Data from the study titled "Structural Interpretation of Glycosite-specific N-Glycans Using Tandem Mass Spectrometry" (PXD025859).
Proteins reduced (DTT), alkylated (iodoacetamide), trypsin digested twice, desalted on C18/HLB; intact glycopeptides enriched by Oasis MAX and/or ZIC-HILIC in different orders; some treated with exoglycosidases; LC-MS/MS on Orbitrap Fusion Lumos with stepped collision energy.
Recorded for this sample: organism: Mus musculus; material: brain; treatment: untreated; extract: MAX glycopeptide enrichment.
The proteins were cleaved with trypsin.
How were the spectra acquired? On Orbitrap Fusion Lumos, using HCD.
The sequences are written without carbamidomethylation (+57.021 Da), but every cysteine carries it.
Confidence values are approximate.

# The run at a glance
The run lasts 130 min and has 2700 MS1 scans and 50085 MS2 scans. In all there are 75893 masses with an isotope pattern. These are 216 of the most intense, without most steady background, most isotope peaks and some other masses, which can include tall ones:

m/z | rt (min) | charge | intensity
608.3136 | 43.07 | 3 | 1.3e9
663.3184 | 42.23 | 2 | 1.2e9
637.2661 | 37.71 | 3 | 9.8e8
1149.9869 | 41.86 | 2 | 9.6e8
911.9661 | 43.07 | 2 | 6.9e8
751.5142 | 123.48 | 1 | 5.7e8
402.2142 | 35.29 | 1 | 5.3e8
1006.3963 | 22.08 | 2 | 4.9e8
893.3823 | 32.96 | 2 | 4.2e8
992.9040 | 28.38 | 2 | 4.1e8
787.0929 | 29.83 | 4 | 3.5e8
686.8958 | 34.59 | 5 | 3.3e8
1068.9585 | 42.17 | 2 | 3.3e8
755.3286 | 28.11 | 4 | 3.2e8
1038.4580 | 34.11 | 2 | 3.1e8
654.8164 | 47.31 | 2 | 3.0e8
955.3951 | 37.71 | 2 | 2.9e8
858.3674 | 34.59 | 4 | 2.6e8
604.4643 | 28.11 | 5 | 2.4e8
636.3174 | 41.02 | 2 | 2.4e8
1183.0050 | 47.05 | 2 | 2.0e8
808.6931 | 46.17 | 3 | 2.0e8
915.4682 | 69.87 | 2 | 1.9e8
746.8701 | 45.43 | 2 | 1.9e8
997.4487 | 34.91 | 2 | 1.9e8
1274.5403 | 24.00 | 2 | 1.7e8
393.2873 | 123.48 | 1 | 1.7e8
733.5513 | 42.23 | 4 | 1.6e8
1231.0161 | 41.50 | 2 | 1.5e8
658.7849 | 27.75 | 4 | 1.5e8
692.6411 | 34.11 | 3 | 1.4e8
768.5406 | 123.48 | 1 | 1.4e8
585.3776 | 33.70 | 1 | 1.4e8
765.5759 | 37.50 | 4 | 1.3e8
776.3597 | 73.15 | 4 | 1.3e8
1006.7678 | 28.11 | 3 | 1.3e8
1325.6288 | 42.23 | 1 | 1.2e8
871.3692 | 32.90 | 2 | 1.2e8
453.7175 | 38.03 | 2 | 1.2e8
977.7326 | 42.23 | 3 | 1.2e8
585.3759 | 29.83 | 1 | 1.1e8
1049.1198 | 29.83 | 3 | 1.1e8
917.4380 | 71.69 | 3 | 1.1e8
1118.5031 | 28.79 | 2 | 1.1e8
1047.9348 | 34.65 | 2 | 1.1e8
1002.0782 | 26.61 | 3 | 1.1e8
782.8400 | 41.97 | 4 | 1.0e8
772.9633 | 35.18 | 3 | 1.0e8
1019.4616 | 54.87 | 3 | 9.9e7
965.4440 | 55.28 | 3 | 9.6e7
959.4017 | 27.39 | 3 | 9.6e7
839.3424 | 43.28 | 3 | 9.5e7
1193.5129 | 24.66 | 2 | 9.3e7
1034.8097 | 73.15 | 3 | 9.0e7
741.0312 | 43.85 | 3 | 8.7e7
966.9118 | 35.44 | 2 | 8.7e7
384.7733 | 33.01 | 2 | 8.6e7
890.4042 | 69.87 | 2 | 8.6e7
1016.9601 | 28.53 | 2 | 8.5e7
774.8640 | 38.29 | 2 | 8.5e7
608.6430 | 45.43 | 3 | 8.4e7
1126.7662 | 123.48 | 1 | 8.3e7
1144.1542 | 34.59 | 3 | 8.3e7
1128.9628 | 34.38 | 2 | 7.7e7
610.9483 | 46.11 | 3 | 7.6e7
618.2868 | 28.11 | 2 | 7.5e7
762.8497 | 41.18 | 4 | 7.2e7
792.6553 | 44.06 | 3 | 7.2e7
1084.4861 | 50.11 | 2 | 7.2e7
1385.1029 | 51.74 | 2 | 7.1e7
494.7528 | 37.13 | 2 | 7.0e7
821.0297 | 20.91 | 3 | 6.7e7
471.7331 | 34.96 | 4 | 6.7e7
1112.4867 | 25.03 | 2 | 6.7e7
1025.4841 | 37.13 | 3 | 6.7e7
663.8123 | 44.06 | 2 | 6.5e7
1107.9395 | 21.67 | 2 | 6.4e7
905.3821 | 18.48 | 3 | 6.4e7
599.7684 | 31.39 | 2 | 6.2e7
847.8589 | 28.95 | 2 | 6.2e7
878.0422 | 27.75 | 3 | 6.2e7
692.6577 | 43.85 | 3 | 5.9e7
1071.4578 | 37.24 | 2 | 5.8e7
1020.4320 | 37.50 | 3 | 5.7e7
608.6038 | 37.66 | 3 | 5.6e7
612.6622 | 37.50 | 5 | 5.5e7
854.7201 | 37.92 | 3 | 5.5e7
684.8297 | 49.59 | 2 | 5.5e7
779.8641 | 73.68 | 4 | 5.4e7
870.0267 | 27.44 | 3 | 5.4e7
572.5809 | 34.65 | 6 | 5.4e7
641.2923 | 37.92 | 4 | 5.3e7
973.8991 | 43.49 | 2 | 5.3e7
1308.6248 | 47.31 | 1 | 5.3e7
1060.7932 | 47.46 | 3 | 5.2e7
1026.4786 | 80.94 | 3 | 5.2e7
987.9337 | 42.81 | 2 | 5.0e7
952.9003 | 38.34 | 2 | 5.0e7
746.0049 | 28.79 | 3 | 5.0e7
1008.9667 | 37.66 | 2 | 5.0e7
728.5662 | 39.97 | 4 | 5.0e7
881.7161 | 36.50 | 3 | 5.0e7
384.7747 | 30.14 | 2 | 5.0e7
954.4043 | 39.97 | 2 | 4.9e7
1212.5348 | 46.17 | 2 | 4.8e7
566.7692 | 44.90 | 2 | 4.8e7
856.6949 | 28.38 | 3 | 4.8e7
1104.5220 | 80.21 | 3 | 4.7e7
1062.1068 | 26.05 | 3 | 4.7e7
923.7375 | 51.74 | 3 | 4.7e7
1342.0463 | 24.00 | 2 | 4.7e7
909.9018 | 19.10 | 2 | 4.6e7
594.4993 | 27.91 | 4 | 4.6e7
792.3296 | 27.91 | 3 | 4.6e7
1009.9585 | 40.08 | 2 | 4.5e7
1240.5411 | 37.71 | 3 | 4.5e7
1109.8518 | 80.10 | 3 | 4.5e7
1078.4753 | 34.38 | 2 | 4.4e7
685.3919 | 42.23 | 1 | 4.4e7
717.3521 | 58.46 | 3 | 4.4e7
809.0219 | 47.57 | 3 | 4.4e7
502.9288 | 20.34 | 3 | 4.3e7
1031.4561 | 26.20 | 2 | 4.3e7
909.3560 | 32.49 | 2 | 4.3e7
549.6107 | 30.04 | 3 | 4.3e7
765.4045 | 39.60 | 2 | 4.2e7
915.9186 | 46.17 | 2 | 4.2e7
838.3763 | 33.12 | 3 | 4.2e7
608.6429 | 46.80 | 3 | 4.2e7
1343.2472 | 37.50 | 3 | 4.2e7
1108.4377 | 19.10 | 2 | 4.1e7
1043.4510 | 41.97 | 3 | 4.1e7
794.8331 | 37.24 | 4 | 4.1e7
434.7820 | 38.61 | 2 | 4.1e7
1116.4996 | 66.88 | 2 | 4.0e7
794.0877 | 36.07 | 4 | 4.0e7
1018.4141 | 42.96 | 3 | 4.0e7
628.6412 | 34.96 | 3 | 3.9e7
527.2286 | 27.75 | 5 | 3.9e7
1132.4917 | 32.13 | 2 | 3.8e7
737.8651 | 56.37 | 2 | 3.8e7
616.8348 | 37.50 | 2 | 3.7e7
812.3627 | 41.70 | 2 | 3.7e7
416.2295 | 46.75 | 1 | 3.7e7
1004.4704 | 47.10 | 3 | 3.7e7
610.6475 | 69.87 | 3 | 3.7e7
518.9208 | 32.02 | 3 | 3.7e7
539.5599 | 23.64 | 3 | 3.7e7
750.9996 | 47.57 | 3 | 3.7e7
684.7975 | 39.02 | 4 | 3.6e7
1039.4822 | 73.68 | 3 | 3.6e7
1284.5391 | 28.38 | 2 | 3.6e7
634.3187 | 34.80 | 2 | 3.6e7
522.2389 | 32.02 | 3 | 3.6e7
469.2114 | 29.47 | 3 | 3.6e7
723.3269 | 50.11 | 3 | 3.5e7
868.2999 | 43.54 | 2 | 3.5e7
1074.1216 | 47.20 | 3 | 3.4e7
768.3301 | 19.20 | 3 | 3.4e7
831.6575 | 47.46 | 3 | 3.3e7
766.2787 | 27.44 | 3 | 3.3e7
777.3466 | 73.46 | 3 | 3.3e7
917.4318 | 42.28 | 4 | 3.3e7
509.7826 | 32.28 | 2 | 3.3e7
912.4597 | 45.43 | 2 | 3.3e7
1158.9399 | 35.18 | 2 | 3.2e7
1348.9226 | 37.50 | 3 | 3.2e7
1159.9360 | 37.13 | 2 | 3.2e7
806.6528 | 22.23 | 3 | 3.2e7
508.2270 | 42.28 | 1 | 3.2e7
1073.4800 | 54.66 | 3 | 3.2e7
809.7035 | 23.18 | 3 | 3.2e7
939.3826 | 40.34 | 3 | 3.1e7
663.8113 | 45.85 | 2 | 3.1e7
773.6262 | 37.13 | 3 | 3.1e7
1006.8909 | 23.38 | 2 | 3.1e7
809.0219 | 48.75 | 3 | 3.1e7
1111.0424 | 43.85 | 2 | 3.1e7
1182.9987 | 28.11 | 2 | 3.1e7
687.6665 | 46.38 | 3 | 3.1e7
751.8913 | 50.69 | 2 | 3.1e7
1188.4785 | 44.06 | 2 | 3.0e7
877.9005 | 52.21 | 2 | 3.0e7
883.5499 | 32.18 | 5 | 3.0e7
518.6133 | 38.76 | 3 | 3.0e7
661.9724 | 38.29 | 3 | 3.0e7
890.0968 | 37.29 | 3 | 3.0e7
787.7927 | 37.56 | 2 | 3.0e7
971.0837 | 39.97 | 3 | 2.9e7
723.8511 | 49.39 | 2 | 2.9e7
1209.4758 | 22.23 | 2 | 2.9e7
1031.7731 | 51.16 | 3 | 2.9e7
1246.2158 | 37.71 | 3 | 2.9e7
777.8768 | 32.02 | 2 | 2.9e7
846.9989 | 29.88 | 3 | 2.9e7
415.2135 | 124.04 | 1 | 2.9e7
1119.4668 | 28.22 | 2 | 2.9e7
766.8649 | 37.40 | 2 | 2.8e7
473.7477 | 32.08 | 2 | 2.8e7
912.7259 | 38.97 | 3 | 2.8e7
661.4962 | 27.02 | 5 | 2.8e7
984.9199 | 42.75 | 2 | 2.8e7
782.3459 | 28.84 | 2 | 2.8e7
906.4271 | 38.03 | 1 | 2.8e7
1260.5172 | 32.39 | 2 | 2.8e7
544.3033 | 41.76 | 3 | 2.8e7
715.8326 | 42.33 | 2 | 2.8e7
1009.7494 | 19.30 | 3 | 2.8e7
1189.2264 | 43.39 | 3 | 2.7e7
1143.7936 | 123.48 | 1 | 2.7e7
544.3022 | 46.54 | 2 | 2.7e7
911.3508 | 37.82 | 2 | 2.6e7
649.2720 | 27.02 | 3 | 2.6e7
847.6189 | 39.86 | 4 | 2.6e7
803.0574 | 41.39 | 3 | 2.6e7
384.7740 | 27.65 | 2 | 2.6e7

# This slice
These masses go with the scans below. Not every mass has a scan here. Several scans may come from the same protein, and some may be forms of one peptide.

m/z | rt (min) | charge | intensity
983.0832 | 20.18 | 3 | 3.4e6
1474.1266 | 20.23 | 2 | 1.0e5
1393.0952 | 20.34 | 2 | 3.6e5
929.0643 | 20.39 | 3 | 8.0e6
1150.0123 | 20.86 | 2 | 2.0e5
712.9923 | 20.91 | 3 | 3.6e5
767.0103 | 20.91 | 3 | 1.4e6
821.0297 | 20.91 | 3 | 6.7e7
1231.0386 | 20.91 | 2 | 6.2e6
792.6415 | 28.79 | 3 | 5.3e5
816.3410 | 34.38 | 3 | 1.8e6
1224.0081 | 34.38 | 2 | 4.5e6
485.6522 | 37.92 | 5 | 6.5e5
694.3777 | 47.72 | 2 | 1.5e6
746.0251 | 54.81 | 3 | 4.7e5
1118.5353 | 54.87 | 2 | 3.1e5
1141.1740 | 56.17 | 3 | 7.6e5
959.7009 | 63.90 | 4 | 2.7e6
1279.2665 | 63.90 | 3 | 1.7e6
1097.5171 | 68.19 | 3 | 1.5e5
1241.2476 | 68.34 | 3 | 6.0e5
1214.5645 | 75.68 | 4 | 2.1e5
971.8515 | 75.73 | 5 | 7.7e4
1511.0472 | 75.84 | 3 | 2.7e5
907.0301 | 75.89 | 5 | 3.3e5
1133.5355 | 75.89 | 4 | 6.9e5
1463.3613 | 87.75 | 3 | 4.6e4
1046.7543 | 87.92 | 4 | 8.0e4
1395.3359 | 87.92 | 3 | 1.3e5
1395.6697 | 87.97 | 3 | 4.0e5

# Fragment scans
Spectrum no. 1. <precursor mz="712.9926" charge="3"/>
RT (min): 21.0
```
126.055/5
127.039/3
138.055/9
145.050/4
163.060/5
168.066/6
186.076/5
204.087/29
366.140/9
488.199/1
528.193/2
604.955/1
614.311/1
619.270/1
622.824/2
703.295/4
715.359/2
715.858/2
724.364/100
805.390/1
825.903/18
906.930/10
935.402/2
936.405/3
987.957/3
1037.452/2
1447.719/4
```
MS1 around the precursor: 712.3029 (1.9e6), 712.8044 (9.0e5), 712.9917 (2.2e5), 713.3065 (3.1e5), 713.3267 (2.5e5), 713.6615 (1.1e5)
Explained peaks: none
Possible identities: no reliable match

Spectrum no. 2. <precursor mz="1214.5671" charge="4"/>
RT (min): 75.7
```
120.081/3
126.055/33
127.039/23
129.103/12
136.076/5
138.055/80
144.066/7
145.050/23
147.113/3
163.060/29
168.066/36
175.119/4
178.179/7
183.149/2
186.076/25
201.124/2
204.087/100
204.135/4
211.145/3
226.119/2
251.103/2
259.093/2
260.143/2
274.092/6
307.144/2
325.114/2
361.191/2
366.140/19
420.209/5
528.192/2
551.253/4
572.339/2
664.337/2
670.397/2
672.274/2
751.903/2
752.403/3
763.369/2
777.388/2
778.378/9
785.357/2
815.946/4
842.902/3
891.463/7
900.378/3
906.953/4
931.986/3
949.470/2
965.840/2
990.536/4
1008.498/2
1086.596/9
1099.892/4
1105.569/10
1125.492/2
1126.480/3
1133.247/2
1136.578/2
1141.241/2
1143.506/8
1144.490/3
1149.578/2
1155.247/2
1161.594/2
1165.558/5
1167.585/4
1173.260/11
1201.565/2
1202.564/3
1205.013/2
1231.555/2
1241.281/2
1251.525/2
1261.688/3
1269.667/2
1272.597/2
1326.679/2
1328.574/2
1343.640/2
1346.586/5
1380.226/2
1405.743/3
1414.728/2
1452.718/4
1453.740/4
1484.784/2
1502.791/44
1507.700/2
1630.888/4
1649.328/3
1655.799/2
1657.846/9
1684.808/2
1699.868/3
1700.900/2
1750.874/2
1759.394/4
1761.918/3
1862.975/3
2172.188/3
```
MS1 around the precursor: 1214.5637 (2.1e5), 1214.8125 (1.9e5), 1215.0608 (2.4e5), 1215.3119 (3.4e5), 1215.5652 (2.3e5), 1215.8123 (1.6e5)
Explained peaks: {"147.11": "y(1)", "204.14": "y(2)", "420.21": "y(4)", "551.25": "y(5)", "664.34": "y(6)", "778.38": "y(7)", "891.46": "y(8)", "990.54": "y(9)", "1261.69": "y(12)", "1405.74": "y(14)", "1502.79": "y(15)", "751.90": "y(15)(2+)", "1630.89": "y(16)", "815.95": "y(16)(2+)", "1761.92": "y(17)", "1862.98": "y(18)", "931.99": "y(18)(2+)", "2172.19": "y(21)", "1086.60": "y(21)(2+)", "672.27": "b(6)", "785.36": "b(7)", "900.38": "b(8)", "1143.51": "b(10)", "1452.72": "b(13)", "777.39": "b(14)(2+)", "1684.81": "b(15)", "842.90": "b(15)(2+)", "906.95": "b(16)(2+)", "965.84": "b(27)(3+)", "129.10": "y(1)-H2O", "1484.78": "y(15)-H2O", "1125.49": "b(10)-H2O", "1126.48": "b(10)-NH3", "138.06": "HexNAc fragment oxonium", "144.07": "HexNAc fragment oxonium", "168.07": "HexNAc-2H2O oxonium", "186.08": "HexNAc-H2O oxonium", "204.09": "HexNAc oxonium", "366.14": "HexHexNAc oxonium", "528.19": "Hex2HexNAc oxonium", "1105.57": "Y0(3+)", "1173.26": "Y1(3+)", "1657.85": "Y0(2+)", "1759.39": "Y1(2+)", "183.15": "internal-PL-CO", "201.12": "internal-VT", "211.15": "internal-PL", "260.14": "internal-MK", "361.19": "internal-TMK", "670.40": "internal-PLVTMK", "120.08": "imm F", "752.40": "y(15)(2+) isotope"}
Possible identities:
#1 NGTHFDIDKDPLVTMKPGSGTLVINIMSEGK, glycosylated (about 1541 Da of glycan, composition uncertain), 0.90

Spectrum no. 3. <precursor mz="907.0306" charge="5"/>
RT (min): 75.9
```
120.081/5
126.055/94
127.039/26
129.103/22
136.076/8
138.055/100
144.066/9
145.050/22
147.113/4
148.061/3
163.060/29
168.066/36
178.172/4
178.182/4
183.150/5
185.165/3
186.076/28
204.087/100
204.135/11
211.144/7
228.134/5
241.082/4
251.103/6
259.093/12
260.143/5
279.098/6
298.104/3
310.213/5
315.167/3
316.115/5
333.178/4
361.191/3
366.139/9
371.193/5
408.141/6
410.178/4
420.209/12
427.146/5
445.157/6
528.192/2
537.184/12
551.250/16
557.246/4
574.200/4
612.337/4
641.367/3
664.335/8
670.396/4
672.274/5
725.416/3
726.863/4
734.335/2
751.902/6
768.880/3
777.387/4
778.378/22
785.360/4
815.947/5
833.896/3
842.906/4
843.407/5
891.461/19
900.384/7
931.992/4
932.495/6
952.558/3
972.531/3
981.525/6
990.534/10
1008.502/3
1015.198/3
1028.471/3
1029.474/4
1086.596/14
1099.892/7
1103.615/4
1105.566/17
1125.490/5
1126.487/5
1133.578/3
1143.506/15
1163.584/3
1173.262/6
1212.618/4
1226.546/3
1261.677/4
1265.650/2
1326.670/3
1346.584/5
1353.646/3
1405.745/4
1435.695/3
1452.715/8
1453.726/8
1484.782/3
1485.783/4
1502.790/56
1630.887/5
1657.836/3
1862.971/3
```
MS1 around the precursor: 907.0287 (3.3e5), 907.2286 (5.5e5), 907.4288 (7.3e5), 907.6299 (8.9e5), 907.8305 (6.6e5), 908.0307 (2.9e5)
Explained peaks: {"147.11": "y(1)", "204.14": "y(2)", "333.18": "y(3)", "420.21": "y(4)", "551.25": "y(5)", "664.34": "y(6)", "778.38": "y(7)", "891.46": "y(8)", "990.53": "y(9)", "1103.62": "y(10)", "1261.68": "y(12)", "1405.75": "y(14)", "1502.79": "y(15)", "751.90": "y(15)(2+)", "1630.89": "y(16)", "815.95": "y(16)(2+)", "1862.97": "y(18)", "931.99": "y(18)(2+)", "981.53": "y(19)(2+)", "1086.60": "y(21)(2+)", "410.18": "b(4)", "557.25": "b(5)", "672.27": "b(6)", "785.36": "b(7)", "900.38": "b(8)", "1143.51": "b(10)", "1353.65": "b(12)", "1452.72": "b(13)", "726.86": "b(13)(2+)", "777.39": "b(14)(2+)", "842.91": "b(15)(2+)", "1212.62": "b(23)(2+)", "129.10": "y(1)-H2O", "315.17": "y(3)-H2O", "1484.78": "y(15)-H2O", "1125.49": "b(10)-H2O", "1126.49": "b(10)-NH3", "1435.70": "b(13)-NH3", "833.90": "b(15)-H2O(2+)", "138.06": "HexNAc fragment oxonium", "144.07": "HexNAc fragment oxonium", "168.07": "HexNAc-2H2O oxonium", "186.08": "HexNAc-H2O oxonium", "204.09": "HexNAc oxonium", "366.14": "HexHexNAc oxonium", "528.19": "Hex2HexNAc oxonium", "1105.57": "Y0(3+)", "1173.26": "Y1(3+)", "1657.84": "Y0(2+)", "183.15": "internal-PL-CO", "211.14": "internal-PL", "228.13": "internal-IN", "260.14": "internal-MK", "310.21": "internal-PLV", "361.19": "internal-TMK", "670.40": "internal-PLVTMK", "120.08": "imm F", "843.41": "b(15)(2+) isotope", "932.50": "y(18)(2+) isotope", "1453.73": "b(13) isotope", "1485.78": "y(15)-H2O isotope"}
Possible identities:
#1 N(+1216.42)GTHFDIDKDPLVTMKPGSGTLVINIMSEGK, 0.90

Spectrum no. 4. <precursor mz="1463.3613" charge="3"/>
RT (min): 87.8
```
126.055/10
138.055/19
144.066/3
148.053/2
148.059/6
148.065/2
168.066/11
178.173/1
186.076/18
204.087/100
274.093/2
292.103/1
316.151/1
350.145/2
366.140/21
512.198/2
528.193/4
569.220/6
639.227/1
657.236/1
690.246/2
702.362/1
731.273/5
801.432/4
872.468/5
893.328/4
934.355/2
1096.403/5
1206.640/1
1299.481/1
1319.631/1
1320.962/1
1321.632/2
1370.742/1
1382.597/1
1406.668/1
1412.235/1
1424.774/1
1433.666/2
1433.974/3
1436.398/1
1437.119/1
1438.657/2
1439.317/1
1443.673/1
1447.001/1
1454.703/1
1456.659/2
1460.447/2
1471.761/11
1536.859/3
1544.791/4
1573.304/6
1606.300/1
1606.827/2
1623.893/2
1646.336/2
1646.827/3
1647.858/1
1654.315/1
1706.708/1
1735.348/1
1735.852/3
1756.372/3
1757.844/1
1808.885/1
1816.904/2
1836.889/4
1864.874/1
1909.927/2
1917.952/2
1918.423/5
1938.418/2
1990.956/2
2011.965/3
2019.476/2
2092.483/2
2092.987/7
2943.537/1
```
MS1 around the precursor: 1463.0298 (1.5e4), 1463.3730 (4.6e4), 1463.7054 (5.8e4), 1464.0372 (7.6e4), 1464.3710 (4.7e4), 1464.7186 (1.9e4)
Explained peaks: {"702.36": "b(6)", "801.43": "b(7)", "872.47": "b(8)", "1536.86": "b(14)", "1623.89": "b(15)", "138.06": "HexNAc fragment oxonium", "144.07": "HexNAc fragment oxonium", "168.07": "HexNAc-2H2O oxonium", "186.08": "HexNAc-H2O oxonium", "204.09": "HexNAc oxonium", "366.14": "HexHexNAc oxonium", "512.20": "HexHexNAcFuc oxonium", "528.19": "Hex2HexNAc oxonium", "1471.76": "Y1(2+)", "1544.79": "Y1+Fuc(2+)", "1573.30": "Y2(2+)", "1646.34": "Y2+Fuc(2+)", "1654.32": "Y3(2+)", "1735.35": "Y4(2+)", "1646.83": "Y2+Fuc(2+) isotope", "1735.85": "Y4(2+) isotope"}
Possible identities:
#1 AAPYWIVAPQNLVLSPGENGTLICR plus an N-glycan near 1648 Da; its composition is open, taking the precursor as the M+1 isotope peak, 0.90

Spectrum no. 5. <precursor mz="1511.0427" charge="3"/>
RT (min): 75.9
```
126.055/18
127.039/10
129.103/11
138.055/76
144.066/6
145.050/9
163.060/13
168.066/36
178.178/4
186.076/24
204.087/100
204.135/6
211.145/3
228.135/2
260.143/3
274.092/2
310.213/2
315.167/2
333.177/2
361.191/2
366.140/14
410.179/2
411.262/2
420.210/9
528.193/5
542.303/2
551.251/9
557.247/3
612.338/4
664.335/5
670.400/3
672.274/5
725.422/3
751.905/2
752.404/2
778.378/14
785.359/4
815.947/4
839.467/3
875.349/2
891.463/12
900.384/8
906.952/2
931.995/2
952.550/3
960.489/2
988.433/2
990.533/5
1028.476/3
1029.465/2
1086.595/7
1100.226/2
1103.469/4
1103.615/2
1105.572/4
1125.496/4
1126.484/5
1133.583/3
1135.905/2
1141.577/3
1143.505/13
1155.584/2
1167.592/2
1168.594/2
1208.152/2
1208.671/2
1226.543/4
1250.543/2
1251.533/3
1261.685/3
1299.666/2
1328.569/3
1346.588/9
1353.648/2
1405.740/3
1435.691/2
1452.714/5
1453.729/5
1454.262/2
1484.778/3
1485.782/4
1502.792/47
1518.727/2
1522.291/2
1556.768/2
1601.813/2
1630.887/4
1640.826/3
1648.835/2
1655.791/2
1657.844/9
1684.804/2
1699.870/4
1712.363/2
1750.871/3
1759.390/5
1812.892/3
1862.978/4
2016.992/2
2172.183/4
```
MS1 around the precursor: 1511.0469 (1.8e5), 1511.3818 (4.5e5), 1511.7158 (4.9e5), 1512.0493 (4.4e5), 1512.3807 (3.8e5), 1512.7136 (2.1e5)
Explained peaks: {"204.14": "y(2)", "333.18": "y(3)", "420.21": "y(4)", "551.25": "y(5)", "664.34": "y(6)", "778.38": "y(7)", "891.46": "y(8)", "990.53": "y(9)", "1103.62": "y(10)", "1261.69": "y(12)", "1405.74": "y(14)", "1502.79": "y(15)", "751.91": "y(15)(2+)", "1630.89": "y(16)", "815.95": "y(16)(2+)", "1862.98": "y(18)", "932.00": "y(18)(2+)", "2172.18": "y(21)", "1086.60": "y(21)(2+)", "1208.15": "y(23)(2+)", "410.18": "b(4)", "557.25": "b(5)", "672.27": "b(6)", "785.36": "b(7)", "900.38": "b(8)", "1028.48": "b(9)", "1143.51": "b(10)", "1353.65": "b(12)", "1452.71": "b(13)", "1684.80": "b(15)", "1812.89": "b(16)", "906.95": "b(16)(2+)", "129.10": "y(1)-H2O", "315.17": "y(3)-H2O", "1484.78": "y(15)-H2O", "1125.50": "b(10)-H2O", "1126.48": "b(10)-NH3", "1435.69": "b(13)-NH3", "138.06": "HexNAc fragment oxonium", "144.07": "HexNAc fragment oxonium", "168.07": "HexNAc-2H2O oxonium", "186.08": "HexNAc-H2O oxonium", "204.09": "HexNAc oxonium", "366.14": "HexHexNAc oxonium", "528.19": "Hex2HexNAc oxonium", "1105.57": "Y0(3+)", "1657.84": "Y0(2+)", "1759.39": "Y1(2+)", "211.15": "internal-PL", "228.14": "internal-IN", "260.14": "internal-MK", "310.21": "internal-PLV", "361.19": "internal-TMK", "411.26": "internal-PLVT", "542.30": "internal-PLVTM", "670.40": "internal-PLVTMK", "752.40": "y(15)(2+) isotope", "1453.73": "b(13) isotope", "1485.78": "y(15)-H2O isotope"}
Possible identities:
#1 N(+1216.42)GTHFDIDKDPLVTMKPGSGTLVINIMSEGK, 0.90

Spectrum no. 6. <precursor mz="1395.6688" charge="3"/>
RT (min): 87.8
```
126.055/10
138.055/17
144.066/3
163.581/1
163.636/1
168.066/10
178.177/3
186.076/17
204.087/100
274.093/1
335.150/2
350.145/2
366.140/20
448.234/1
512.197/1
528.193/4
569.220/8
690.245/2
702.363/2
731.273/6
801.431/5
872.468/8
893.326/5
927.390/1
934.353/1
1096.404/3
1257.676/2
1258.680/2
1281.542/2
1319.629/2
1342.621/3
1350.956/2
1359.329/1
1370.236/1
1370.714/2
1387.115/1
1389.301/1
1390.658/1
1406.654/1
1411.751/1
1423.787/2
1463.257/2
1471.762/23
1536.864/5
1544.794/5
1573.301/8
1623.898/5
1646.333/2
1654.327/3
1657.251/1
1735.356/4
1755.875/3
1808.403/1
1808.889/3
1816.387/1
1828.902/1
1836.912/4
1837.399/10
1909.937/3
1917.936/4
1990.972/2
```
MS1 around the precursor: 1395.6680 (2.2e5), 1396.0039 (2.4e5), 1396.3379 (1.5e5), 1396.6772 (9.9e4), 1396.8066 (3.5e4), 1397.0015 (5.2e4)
Explained peaks: {"335.15": "y(2)", "448.23": "y(3)", "702.36": "b(6)", "801.43": "b(7)", "872.47": "b(8)", "1423.79": "b(13)", "1536.86": "b(14)", "1623.90": "b(15)", "138.06": "HexNAc fragment oxonium", "144.07": "HexNAc fragment oxonium", "168.07": "HexNAc-2H2O oxonium", "186.08": "HexNAc-H2O oxonium", "204.09": "HexNAc oxonium", "366.14": "HexHexNAc oxonium", "512.20": "HexHexNAcFuc oxonium", "528.19": "Hex2HexNAc oxonium", "1471.76": "Y1(2+)", "1544.79": "Y1+Fuc(2+)", "1573.30": "Y2(2+)", "1646.33": "Y2+Fuc(2+)", "1654.33": "Y3(2+)", "1735.36": "Y4(2+)", "1816.39": "Y5(2+)"}
Possible identities:
#1 AAPYWIVAPQNLVLSPGEN(+1444.53)GTLICR via the M+1 peak, 0.90

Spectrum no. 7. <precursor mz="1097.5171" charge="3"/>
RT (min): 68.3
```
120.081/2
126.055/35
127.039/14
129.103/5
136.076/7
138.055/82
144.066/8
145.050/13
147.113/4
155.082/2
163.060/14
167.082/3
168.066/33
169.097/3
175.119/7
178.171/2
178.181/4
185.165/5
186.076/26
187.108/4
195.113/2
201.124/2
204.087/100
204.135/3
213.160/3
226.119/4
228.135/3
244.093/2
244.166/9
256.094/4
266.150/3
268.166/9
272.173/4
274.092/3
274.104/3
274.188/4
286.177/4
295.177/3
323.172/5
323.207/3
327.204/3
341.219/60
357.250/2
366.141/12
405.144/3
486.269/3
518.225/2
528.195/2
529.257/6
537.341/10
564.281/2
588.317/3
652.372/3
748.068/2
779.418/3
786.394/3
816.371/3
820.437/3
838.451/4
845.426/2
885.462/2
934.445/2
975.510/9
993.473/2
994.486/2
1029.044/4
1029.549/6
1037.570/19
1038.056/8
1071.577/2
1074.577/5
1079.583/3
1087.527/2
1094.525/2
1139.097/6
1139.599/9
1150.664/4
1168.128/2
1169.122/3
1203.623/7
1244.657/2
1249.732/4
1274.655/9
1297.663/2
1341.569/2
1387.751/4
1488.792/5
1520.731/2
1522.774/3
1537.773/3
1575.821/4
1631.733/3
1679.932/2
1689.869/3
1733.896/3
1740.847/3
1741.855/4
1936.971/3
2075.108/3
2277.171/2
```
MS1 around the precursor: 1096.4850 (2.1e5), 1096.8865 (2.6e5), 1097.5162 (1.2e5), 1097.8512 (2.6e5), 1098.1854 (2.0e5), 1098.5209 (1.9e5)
Explained peaks: none
Possible identities: unassigned

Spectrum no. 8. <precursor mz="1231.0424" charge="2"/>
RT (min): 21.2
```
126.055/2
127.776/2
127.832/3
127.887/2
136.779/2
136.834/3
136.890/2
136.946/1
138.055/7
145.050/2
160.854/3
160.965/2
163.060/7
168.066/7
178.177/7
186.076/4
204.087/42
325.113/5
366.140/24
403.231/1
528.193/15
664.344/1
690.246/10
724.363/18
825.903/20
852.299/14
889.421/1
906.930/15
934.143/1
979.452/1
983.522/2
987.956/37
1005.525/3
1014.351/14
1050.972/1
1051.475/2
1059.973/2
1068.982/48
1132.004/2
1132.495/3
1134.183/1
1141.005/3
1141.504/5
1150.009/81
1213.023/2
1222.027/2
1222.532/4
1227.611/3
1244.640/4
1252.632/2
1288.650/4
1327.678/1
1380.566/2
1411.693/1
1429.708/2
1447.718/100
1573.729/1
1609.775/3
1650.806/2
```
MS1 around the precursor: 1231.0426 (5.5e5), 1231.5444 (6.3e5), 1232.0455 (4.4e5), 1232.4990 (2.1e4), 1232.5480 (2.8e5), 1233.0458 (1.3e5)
Explained peaks: {"403.23": "y(3)", "983.52": "y(8)", "138.06": "HexNAc fragment oxonium", "168.07": "HexNAc-2H2O oxonium", "186.08": "HexNAc-H2O oxonium", "204.09": "HexNAc oxonium", "366.14": "HexHexNAc oxonium", "528.19": "Hex2HexNAc oxonium", "724.36": "Y1(2+)", "825.90": "Y2(2+)", "906.93": "Y3(2+)", "987.96": "Y4(2+)", "1068.98": "Y5(2+)", "1244.64": "Y0", "1447.72": "Y1", "1650.81": "Y2"}
Possible identities:
#1 FN(+1216.42)HTQTIQQK, 0.90

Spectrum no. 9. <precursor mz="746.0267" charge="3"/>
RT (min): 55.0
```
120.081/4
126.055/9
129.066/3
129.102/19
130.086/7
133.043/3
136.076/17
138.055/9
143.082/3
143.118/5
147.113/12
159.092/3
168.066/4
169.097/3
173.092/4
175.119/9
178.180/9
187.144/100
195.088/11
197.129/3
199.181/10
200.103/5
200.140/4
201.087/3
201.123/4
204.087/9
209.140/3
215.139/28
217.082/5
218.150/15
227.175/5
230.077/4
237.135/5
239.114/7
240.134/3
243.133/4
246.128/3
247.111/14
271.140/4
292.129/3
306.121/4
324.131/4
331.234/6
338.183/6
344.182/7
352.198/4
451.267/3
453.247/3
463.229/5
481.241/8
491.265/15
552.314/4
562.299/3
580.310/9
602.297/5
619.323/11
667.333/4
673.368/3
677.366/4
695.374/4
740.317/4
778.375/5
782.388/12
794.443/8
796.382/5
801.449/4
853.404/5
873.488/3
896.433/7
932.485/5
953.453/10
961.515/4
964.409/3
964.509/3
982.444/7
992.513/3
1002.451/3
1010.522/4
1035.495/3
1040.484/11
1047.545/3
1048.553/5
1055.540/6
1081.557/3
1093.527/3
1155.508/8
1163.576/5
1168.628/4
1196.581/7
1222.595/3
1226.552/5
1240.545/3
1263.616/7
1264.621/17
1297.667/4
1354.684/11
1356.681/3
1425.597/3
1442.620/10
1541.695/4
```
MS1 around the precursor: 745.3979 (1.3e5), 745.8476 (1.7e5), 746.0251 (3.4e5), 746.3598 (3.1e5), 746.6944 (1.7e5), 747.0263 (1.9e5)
Explained peaks: {"147.11": "y(1)", "218.15": "y(2)", "331.23": "y(3)", "491.27": "y(4)", "619.32": "y(5)", "782.39": "y(6)", "896.43": "y(7)", "953.45": "y(8)", "1040.48": "y(9)", "1155.51": "y(10)", "1226.55": "y(11)", "1442.62": "y(13)", "1541.70": "y(14)", "215.14": "b(2)", "344.18": "b(3)", "695.37": "b(6)", "794.44": "b(7)", "1010.52": "b(9)", "1081.56": "b(10)", "1196.58": "b(11)", "129.10": "y(1)-H2O", "130.09": "y(1)-NH3", "200.14": "y(2)-H2O", "201.12": "y(2)-NH3", "602.30": "y(5)-NH3", "1425.60": "y(13)-NH3", "197.13": "b(2)-H2O", "677.37": "b(6)-H2O", "992.51": "b(9)-H2O", "187.14": "a(2)", "173.09": "internal-EA-CO", "201.09": "internal-EA", "209.14": "internal-HV-CO", "217.08": "internal-SE", "237.14": "internal-HV", "239.11": "internal-TH", "243.13": "internal-LQ(+0.98)", "292.13": "internal-YQ", "338.18": "internal-THV", "352.20": "internal-ITH", "451.27": "internal-ITHV", "481.24": "internal-Q(+0.98)ITH", "133.04": "imm C(cam)", "136.08": "imm Y"}
Possible identities:
#1 TLQ(+0.98)ITHVSEADSGNYQCIAK, 0.99

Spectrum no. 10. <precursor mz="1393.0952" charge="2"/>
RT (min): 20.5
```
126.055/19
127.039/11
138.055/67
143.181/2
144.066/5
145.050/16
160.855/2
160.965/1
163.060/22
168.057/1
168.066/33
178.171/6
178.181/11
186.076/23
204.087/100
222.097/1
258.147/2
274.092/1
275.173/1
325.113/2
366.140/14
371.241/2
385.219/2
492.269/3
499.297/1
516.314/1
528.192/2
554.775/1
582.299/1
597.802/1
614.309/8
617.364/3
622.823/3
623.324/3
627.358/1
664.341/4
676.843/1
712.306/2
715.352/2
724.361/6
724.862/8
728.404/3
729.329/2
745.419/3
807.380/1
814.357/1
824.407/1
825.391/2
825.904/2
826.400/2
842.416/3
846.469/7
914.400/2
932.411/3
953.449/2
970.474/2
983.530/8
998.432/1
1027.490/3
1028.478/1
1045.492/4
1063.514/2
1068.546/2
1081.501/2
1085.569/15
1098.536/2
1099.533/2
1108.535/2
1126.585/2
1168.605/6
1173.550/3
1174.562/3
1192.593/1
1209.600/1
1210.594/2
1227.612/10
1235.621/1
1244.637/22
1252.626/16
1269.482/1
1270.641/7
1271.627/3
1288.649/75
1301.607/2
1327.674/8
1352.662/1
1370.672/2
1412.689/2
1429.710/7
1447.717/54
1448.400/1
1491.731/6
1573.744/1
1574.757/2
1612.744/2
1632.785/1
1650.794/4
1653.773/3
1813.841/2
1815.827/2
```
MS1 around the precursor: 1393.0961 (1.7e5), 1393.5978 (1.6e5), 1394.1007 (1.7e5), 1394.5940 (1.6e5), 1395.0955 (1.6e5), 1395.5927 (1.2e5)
Explained peaks: {"275.17": "y(2)", "516.31": "y(4)", "617.36": "y(5)", "745.42": "y(6)", "846.47": "y(7)", "983.53": "y(8)", "492.27": "y(8)(2+)", "729.33": "b(6)", "842.42": "b(7)", "970.47": "b(8)", "1098.54": "b(9)", "258.15": "y(2)-NH3", "385.22": "y(3)-H2O", "728.40": "y(6)-NH3", "712.31": "b(6)-NH3", "824.41": "b(7)-H2O", "825.39": "b(7)-NH3", "953.45": "b(8)-NH3", "1081.50": "b(9)-NH3", "138.06": "HexNAc fragment oxonium", "144.07": "HexNAc fragment oxonium", "168.07": "HexNAc-2H2O oxonium", "186.08": "HexNAc-H2O oxonium", "204.09": "HexNAc oxonium", "366.14": "HexHexNAc oxonium", "528.19": "Hex2HexNAc oxonium", "622.82": "Y0(2+)", "724.36": "Y1(2+)", "825.90": "Y2(2+)", "1244.64": "Y0", "1447.72": "Y1", "1650.79": "Y2", "623.32": "Y0(2+) isotope", "724.86": "Y1(2+) isotope", "826.40": "Y2(2+) isotope", "1099.53": "b(9) isotope"}
Possible identities:
#1 FN(+1540.53)HTQTIQQK, 0.90

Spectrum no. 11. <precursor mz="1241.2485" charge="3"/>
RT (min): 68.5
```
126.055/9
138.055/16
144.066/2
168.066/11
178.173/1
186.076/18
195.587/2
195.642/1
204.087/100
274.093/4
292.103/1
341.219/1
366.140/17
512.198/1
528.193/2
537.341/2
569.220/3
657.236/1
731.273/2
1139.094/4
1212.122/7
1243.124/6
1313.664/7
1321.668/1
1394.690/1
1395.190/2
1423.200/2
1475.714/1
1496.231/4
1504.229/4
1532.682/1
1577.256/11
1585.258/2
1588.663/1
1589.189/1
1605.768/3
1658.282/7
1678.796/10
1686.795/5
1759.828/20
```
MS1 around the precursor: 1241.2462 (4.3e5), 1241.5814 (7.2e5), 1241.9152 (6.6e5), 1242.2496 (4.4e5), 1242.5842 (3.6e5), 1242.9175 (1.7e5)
Explained peaks: none
Possible identities: not identified

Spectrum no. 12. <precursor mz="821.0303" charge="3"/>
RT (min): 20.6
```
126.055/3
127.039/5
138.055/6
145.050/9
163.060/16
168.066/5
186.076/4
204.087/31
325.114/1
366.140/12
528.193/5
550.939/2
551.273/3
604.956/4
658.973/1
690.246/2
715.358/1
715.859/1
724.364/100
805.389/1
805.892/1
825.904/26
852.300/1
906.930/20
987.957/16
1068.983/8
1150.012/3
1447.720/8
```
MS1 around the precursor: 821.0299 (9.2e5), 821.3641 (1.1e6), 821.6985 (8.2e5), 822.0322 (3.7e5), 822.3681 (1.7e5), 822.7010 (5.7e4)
Explained peaks: none
Possible identities: no confident match

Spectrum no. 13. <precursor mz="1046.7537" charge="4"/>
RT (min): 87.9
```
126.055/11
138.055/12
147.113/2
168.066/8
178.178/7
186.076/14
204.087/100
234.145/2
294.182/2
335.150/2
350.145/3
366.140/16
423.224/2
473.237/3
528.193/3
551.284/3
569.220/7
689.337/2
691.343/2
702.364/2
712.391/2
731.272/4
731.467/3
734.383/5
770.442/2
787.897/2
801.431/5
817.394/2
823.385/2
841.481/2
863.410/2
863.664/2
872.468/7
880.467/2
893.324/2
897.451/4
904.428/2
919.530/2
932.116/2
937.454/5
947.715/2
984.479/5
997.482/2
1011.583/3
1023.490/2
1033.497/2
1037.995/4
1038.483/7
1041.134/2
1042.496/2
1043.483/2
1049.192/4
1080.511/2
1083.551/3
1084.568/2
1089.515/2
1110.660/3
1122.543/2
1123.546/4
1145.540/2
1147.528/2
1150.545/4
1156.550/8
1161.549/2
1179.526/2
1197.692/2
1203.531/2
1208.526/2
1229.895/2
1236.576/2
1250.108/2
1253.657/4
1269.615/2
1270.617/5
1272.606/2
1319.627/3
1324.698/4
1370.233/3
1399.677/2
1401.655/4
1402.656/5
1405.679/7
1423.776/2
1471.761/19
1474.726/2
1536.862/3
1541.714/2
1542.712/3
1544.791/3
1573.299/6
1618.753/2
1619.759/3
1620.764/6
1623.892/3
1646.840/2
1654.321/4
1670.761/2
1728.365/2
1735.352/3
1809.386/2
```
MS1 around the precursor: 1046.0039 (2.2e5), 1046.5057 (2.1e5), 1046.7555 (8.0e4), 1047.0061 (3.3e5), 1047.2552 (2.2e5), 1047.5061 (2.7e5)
Explained peaks: {"335.15": "y(2)", "702.36": "b(6)", "801.43": "b(7)", "872.47": "b(8)", "1324.70": "b(12)", "1423.78": "b(13)", "1536.86": "b(14)", "1623.89": "b(15)", "138.06": "HexNAc fragment oxonium", "168.07": "HexNAc-2H2O oxonium", "186.08": "HexNAc-H2O oxonium", "204.09": "HexNAc oxonium", "366.14": "HexHexNAc oxonium", "528.19": "Hex2HexNAc oxonium", "1471.76": "Y1(2+)", "1544.79": "Y1+Fuc(2+)", "1573.30": "Y2(2+)", "1654.32": "Y3(2+)", "1735.35": "Y4(2+)"}
Possible identities:
#1 AAPYWIVAPQNLVLSPGENGTLICR carrying about 1445 Da of N-glycan of unsettled composition, 0.90

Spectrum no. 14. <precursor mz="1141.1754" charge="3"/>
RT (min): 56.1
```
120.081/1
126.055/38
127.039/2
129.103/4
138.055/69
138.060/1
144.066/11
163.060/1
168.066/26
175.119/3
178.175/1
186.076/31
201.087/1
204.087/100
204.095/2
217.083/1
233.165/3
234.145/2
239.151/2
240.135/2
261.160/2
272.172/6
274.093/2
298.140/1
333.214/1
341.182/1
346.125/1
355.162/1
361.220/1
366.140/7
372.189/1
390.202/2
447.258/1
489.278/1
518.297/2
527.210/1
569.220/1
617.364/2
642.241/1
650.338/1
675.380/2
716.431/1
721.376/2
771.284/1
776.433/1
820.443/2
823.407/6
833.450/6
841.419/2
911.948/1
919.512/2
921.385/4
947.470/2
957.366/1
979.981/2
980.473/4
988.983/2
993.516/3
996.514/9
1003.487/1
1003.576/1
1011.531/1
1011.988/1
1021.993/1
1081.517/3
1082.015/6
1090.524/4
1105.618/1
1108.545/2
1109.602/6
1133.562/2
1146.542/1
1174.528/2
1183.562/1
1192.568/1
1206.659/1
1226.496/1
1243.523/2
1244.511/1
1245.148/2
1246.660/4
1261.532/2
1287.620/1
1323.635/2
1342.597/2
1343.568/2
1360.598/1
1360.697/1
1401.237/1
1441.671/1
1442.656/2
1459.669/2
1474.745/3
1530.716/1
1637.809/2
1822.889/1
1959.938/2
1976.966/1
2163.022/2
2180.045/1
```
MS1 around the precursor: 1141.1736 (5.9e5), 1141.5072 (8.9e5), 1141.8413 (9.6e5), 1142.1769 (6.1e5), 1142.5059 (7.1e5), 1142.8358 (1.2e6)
Explained peaks: {"234.15": "y(2)", "333.21": "y(3)", "447.26": "y(4)", "518.30": "y(5)", "617.36": "y(6)", "716.43": "y(7)", "1003.58": "y(10)", "372.19": "b(3)", "1261.53": "b(11)", "1360.60": "b(12)", "1459.67": "b(13)", "1530.72": "b(14)", "129.10": "y(1)-H2O", "239.15": "b(2)-H2O", "240.14": "b(2)-NH3", "120.08": "b(2)-H2O(2+)", "355.16": "b(3)-NH3", "527.21": "b(5)-NH3", "642.24": "b(6)-NH3", "771.28": "b(7)-NH3", "957.37": "b(8)-NH3", "1243.52": "b(11)-H2O", "1244.51": "b(11)-NH3", "1342.60": "b(12)-H2O", "1343.57": "b(12)-NH3", "1441.67": "b(13)-H2O", "1442.66": "b(13)-NH3", "138.06": "HexNAc fragment oxonium", "144.07": "HexNAc fragment oxonium", "168.07": "HexNAc-2H2O oxonium", "186.08": "HexNAc-H2O oxonium", "204.09": "HexNAc oxonium", "366.14": "HexHexNAc oxonium", "988.98": "Y0(2+)", "1090.52": "Y1(2+)", "1976.97": "Y0", "2180.05": "Y1"}
Possible identities:
#1 QKDGDDEWTSVVVANVSK plus an N-glycan near 1445 Da; its composition is open, 0.90

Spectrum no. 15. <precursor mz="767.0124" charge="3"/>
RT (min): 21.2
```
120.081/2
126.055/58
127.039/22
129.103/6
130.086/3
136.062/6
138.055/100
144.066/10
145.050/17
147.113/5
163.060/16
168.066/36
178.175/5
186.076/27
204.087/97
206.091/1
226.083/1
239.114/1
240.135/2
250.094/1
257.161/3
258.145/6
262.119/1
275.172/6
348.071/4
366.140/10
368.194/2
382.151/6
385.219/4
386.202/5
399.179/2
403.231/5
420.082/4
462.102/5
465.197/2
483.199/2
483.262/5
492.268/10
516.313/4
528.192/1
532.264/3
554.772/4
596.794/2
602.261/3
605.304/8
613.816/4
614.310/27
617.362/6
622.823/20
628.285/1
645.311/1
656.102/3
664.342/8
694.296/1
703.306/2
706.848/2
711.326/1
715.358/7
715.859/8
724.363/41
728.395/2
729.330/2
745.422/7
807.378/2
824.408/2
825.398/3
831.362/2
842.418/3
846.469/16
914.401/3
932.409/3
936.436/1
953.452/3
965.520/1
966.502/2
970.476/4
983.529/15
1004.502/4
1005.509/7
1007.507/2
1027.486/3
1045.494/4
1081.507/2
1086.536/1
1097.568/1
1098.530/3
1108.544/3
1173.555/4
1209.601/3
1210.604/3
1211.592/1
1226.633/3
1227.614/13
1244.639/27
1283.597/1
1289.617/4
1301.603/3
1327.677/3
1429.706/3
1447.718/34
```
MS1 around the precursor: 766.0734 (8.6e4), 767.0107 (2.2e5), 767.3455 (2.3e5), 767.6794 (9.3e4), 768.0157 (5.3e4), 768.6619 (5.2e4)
Explained peaks: {"147.11": "y(1)", "275.17": "y(2)", "403.23": "y(3)", "516.31": "y(4)", "617.36": "y(5)", "745.42": "y(6)", "846.47": "y(7)", "983.53": "y(8)", "492.27": "y(8)(2+)", "1097.57": "y(9)", "262.12": "b(2)", "399.18": "b(3)", "628.29": "b(5)", "729.33": "b(6)", "842.42": "b(7)", "970.48": "b(8)", "1098.53": "b(9)", "129.10": "y(1)-H2O", "130.09": "y(1)-NH3", "257.16": "y(2)-H2O", "258.15": "y(2)-NH3", "385.22": "y(3)-H2O", "386.20": "y(3)-NH3", "728.40": "y(6)-NH3", "965.52": "y(8)-H2O", "966.50": "y(8)-NH3", "483.26": "y(8)-H2O(2+)", "382.15": "b(3)-NH3", "483.20": "b(4)-NH3", "711.33": "b(6)-H2O", "824.41": "b(7)-H2O", "825.40": "b(7)-NH3", "953.45": "b(8)-NH3", "1081.51": "b(9)-NH3", "138.06": "HexNAc fragment oxonium", "144.07": "HexNAc fragment oxonium", "168.07": "HexNAc-2H2O oxonium", "186.08": "HexNAc-H2O oxonium", "204.09": "HexNAc oxonium", "366.14": "HexHexNAc oxonium", "528.19": "Hex2HexNAc oxonium", "622.82": "Y0(2+)", "724.36": "Y1(2+)", "1244.64": "Y0", "1447.72": "Y1", "239.11": "internal-HT", "120.08": "imm F"}
Possible identities:
#1 FN(+1054.37)HTQTIQQK, 0.90

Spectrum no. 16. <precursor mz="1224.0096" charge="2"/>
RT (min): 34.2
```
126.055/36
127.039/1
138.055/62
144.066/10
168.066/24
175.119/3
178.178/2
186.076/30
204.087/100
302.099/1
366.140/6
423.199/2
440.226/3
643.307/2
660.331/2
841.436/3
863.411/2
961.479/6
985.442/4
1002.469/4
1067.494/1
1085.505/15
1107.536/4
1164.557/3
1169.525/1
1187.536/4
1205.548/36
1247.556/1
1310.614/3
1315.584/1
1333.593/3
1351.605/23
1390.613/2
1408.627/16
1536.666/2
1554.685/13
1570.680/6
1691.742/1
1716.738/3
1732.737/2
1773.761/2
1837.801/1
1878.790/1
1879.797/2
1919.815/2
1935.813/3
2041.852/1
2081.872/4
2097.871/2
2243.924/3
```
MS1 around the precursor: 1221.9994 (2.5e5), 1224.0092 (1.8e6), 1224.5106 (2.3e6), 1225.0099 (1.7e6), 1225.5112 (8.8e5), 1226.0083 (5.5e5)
Explained peaks: {"175.12": "y(1)", "302.10": "b(3)", "440.23": "y(4)-NH3", "138.06": "HexNAc fragment oxonium", "144.07": "HexNAc fragment oxonium", "168.07": "HexNAc-2H2O oxonium", "186.08": "HexNAc-H2O oxonium", "204.09": "HexNAc oxonium", "366.14": "HexHexNAc oxonium", "1002.47": "Y0", "1205.55": "Y1", "1351.61": "Y1+Fuc", "1408.63": "Y2", "1554.69": "Y2+Fuc", "1570.68": "Y3", "1732.74": "Y4"}
Possible identities:
#1 EDGMLPAN(+1444.53)R, 0.90

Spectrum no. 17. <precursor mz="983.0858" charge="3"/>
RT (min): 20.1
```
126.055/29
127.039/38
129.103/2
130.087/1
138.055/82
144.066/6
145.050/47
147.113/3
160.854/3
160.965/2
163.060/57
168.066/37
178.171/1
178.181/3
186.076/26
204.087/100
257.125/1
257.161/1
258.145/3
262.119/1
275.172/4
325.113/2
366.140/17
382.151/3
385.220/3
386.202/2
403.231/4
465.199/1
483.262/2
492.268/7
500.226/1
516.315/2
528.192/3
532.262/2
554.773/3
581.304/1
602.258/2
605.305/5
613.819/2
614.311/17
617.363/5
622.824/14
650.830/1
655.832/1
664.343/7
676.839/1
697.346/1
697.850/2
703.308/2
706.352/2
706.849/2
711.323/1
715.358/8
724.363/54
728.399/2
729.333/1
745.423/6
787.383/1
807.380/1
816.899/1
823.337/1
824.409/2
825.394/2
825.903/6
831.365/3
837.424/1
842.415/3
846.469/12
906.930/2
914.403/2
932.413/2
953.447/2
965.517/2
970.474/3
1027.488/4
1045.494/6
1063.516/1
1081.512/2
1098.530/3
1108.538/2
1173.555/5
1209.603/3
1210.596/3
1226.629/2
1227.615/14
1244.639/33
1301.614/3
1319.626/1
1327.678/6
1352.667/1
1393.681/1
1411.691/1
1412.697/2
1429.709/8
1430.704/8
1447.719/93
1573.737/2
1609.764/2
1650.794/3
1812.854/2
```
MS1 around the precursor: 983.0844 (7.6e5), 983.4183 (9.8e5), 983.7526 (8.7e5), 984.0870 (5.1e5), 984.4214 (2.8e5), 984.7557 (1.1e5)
Explained peaks: {"147.11": "y(1)", "275.17": "y(2)", "403.23": "y(3)", "516.32": "y(4)", "617.36": "y(5)", "745.42": "y(6)", "846.47": "y(7)", "492.27": "y(8)(2+)", "262.12": "b(2)", "500.23": "b(4)", "729.33": "b(6)", "842.42": "b(7)", "970.47": "b(8)", "1098.53": "b(9)", "129.10": "y(1)-H2O", "130.09": "y(1)-NH3", "257.16": "y(2)-H2O", "258.15": "y(2)-NH3", "385.22": "y(3)-H2O", "386.20": "y(3)-NH3", "728.40": "y(6)-NH3", "965.52": "y(8)-H2O", "483.26": "y(8)-H2O(2+)", "382.15": "b(3)-NH3", "711.32": "b(6)-H2O", "824.41": "b(7)-H2O", "825.39": "b(7)-NH3", "953.45": "b(8)-NH3", "1081.51": "b(9)-NH3", "138.06": "HexNAc fragment oxonium", "144.07": "HexNAc fragment oxonium", "168.07": "HexNAc-2H2O oxonium", "186.08": "HexNAc-H2O oxonium", "204.09": "HexNAc oxonium", "366.14": "HexHexNAc oxonium", "528.19": "Hex2HexNAc oxonium", "622.82": "Y0(2+)", "724.36": "Y1(2+)", "825.90": "Y2(2+)", "906.93": "Y3(2+)", "1244.64": "Y0", "1447.72": "Y1", "1650.79": "Y2", "1812.85": "Y3", "257.13": "internal-QQ"}
Possible identities:
#1 FNHTQTIQQK plus an N-glycan near 1703 Da; its composition is open, 0.90

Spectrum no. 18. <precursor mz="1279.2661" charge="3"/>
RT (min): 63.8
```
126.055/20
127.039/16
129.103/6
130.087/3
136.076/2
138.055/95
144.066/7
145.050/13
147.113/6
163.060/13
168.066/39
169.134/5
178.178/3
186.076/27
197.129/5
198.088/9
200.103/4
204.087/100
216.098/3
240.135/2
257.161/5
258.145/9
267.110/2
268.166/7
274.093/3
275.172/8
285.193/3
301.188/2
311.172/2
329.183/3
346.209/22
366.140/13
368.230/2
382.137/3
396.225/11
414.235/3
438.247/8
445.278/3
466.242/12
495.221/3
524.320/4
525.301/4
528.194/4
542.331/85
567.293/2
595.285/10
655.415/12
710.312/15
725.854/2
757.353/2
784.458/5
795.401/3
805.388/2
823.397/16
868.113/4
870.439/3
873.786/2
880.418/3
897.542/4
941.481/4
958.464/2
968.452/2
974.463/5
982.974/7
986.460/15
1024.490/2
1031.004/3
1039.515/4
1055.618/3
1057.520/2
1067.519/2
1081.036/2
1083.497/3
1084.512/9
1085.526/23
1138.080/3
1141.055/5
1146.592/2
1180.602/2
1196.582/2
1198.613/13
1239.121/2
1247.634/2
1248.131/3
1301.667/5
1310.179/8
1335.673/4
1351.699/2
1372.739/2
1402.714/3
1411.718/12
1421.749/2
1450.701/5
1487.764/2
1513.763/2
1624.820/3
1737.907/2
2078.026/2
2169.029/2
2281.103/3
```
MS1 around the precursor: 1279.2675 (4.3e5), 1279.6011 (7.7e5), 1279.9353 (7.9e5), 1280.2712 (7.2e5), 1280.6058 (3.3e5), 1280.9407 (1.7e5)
Explained peaks: {"147.11": "y(1)", "275.17": "y(2)", "346.21": "y(3)", "445.28": "y(4)", "542.33": "y(5)", "655.42": "y(6)", "784.46": "y(7)", "897.54": "y(8)", "1055.62": "y(10)", "1421.75": "y(13)", "216.10": "b(3)", "329.18": "b(4)", "466.24": "b(5)", "595.29": "b(6)", "710.31": "b(7)", "823.40": "b(8)", "986.46": "b(9)", "1085.53": "b(10)", "1198.61": "b(11)", "1335.67": "b(12)", "1450.70": "b(13)", "725.85": "b(13)(2+)", "982.97": "b(18)(2+)", "2078.03": "b(19)", "1039.52": "b(19)(2+)", "129.10": "y(1)-H2O", "130.09": "y(1)-NH3", "257.16": "y(2)-H2O", "258.15": "y(2)-NH3", "525.30": "y(5)-NH3", "198.09": "b(3)-H2O", "311.17": "b(4)-H2O", "805.39": "b(8)-H2O", "968.45": "b(9)-H2O", "1067.52": "b(10)-H2O", "1180.60": "b(11)-H2O", "974.46": "b(18)-NH3(2+)", "1031.00": "b(19)-NH3(2+)", "301.19": "a(4)", "438.25": "a(5)", "567.29": "a(6)", "795.40": "a(8)", "958.46": "a(9)", "138.06": "HexNAc fragment oxonium", "144.07": "HexNAc fragment oxonium", "168.07": "HexNAc-2H2O oxonium", "186.08": "HexNAc-H2O oxonium", "204.09": "HexNAc oxonium", "366.14": "HexHexNAc oxonium", "528.19": "Hex2HexNAc oxonium", "873.79": "Y0(3+)", "941.48": "Y1(3+)", "1310.18": "Y0(2+)", "1411.72": "Y1(2+)", "169.13": "internal-PV-CO", "197.13": "internal-PV", "200.10": "internal-AQ", "267.11": "internal-HE", "268.17": "internal-PVA", "382.14": "internal-HED", "396.23": "internal-PVAQ", "495.22": "internal-LHED", "136.08": "imm Y"}
Possible identities:
#1 GSALHEDIYVLHDN(+1216.42)GTLEIPVAQK, 0.90

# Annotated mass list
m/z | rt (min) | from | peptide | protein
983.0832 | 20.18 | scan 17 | FNHTQTIQQK with an N-glycan of about 1703 Da, composition not settled | Nrcam (or a close relative)
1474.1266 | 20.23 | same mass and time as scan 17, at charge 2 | FNHTQTIQQK plus an N-glycan near 1703 Da; its composition is open | Nrcam (or a close relative)
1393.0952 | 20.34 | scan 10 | FN(+1540.53)HTQTIQQK | Nrcam (or a close relative)
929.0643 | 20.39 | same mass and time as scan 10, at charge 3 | FN(+1540.53)HTQTIQQK | Nrcam (or a close relative)
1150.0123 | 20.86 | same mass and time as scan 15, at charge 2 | FN(+1054.37)HTQTIQQK | Nrcam (or a close relative)
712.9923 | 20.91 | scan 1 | unknown | -
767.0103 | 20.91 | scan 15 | FN(+1054.37)HTQTIQQK | Nrcam (or a close relative)
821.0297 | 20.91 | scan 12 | unknown | -
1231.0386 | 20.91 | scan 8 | FN(+1216.42)HTQTIQQK | Nrcam (or a close relative)
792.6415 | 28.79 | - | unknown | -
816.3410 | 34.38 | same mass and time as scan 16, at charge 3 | EDGMLPAN(+1444.53)R | Nrcam
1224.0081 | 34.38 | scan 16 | EDGMLPAN(+1444.53)R | Nrcam
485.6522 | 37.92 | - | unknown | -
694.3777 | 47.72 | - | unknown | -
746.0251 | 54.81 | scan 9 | TLQ(+0.98)ITHVSEADSGNYQCIAK | Nrcam
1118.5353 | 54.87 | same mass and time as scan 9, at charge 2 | TLQ(+0.98)ITHVSEADSGNYQCIAK | Nrcam
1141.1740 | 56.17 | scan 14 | QKDGDDEWTSVVVANVSK, glycosylated (about 1445 Da of glycan, composition uncertain) | Nrcam
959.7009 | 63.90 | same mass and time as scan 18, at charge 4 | GSALHEDIYVLHDN(+1216.42)GTLEIPVAQK | Nrcam
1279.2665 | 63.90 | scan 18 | GSALHEDIYVLHDN(+1216.42)GTLEIPVAQK | Nrcam
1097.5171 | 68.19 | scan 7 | unknown | -
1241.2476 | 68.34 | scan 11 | unknown | -
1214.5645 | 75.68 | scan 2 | NGTHFDIDKDPLVTMKPGSGTLVINIMSEGK plus an N-glycan near 1541 Da; its composition is open | Nrcam
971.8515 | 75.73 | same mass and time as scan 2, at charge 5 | NGTHFDIDKDPLVTMKPGSGTLVINIMSEGK plus an N-glycan near 1541 Da; its composition is open | Nrcam
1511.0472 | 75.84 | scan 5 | N(+1216.42)GTHFDIDKDPLVTMKPGSGTLVINIMSEGK | Nrcam
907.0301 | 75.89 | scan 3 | N(+1216.42)GTHFDIDKDPLVTMKPGSGTLVINIMSEGK | Nrcam
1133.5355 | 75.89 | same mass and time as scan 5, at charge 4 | N(+1216.42)GTHFDIDKDPLVTMKPGSGTLVINIMSEGK | Nrcam
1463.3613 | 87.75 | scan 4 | AAPYWIVAPQNLVLSPGENGTLICR plus an N-glycan near 1648 Da; its composition is open, taking the precursor as the M+1 isotope peak | Nrcam
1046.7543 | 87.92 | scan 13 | AAPYWIVAPQNLVLSPGENGTLICR plus an N-glycan near 1445 Da; its composition is open | Nrcam
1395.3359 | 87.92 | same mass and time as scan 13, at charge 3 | AAPYWIVAPQNLVLSPGENGTLICR, glycosylated (about 1445 Da of glycan, composition uncertain) | Nrcam
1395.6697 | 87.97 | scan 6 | AAPYWIVAPQNLVLSPGEN(+1444.53)GTLICR via the M+1 peak | Nrcam

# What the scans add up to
- Scans 2, 3, 4, 5, 6, 8, 9, 10, 13, 14, 15, 16, 17 and 18: 7 peptides of Neuronal cell adhesion molecule (Nrcam, Q810U4). These scans cover residues 77-107, 216-225, 301-309, 318-337, 353-377, 488-511 and 782-799 of its 1256 residues. 1 of the peptides could also come from a close relative.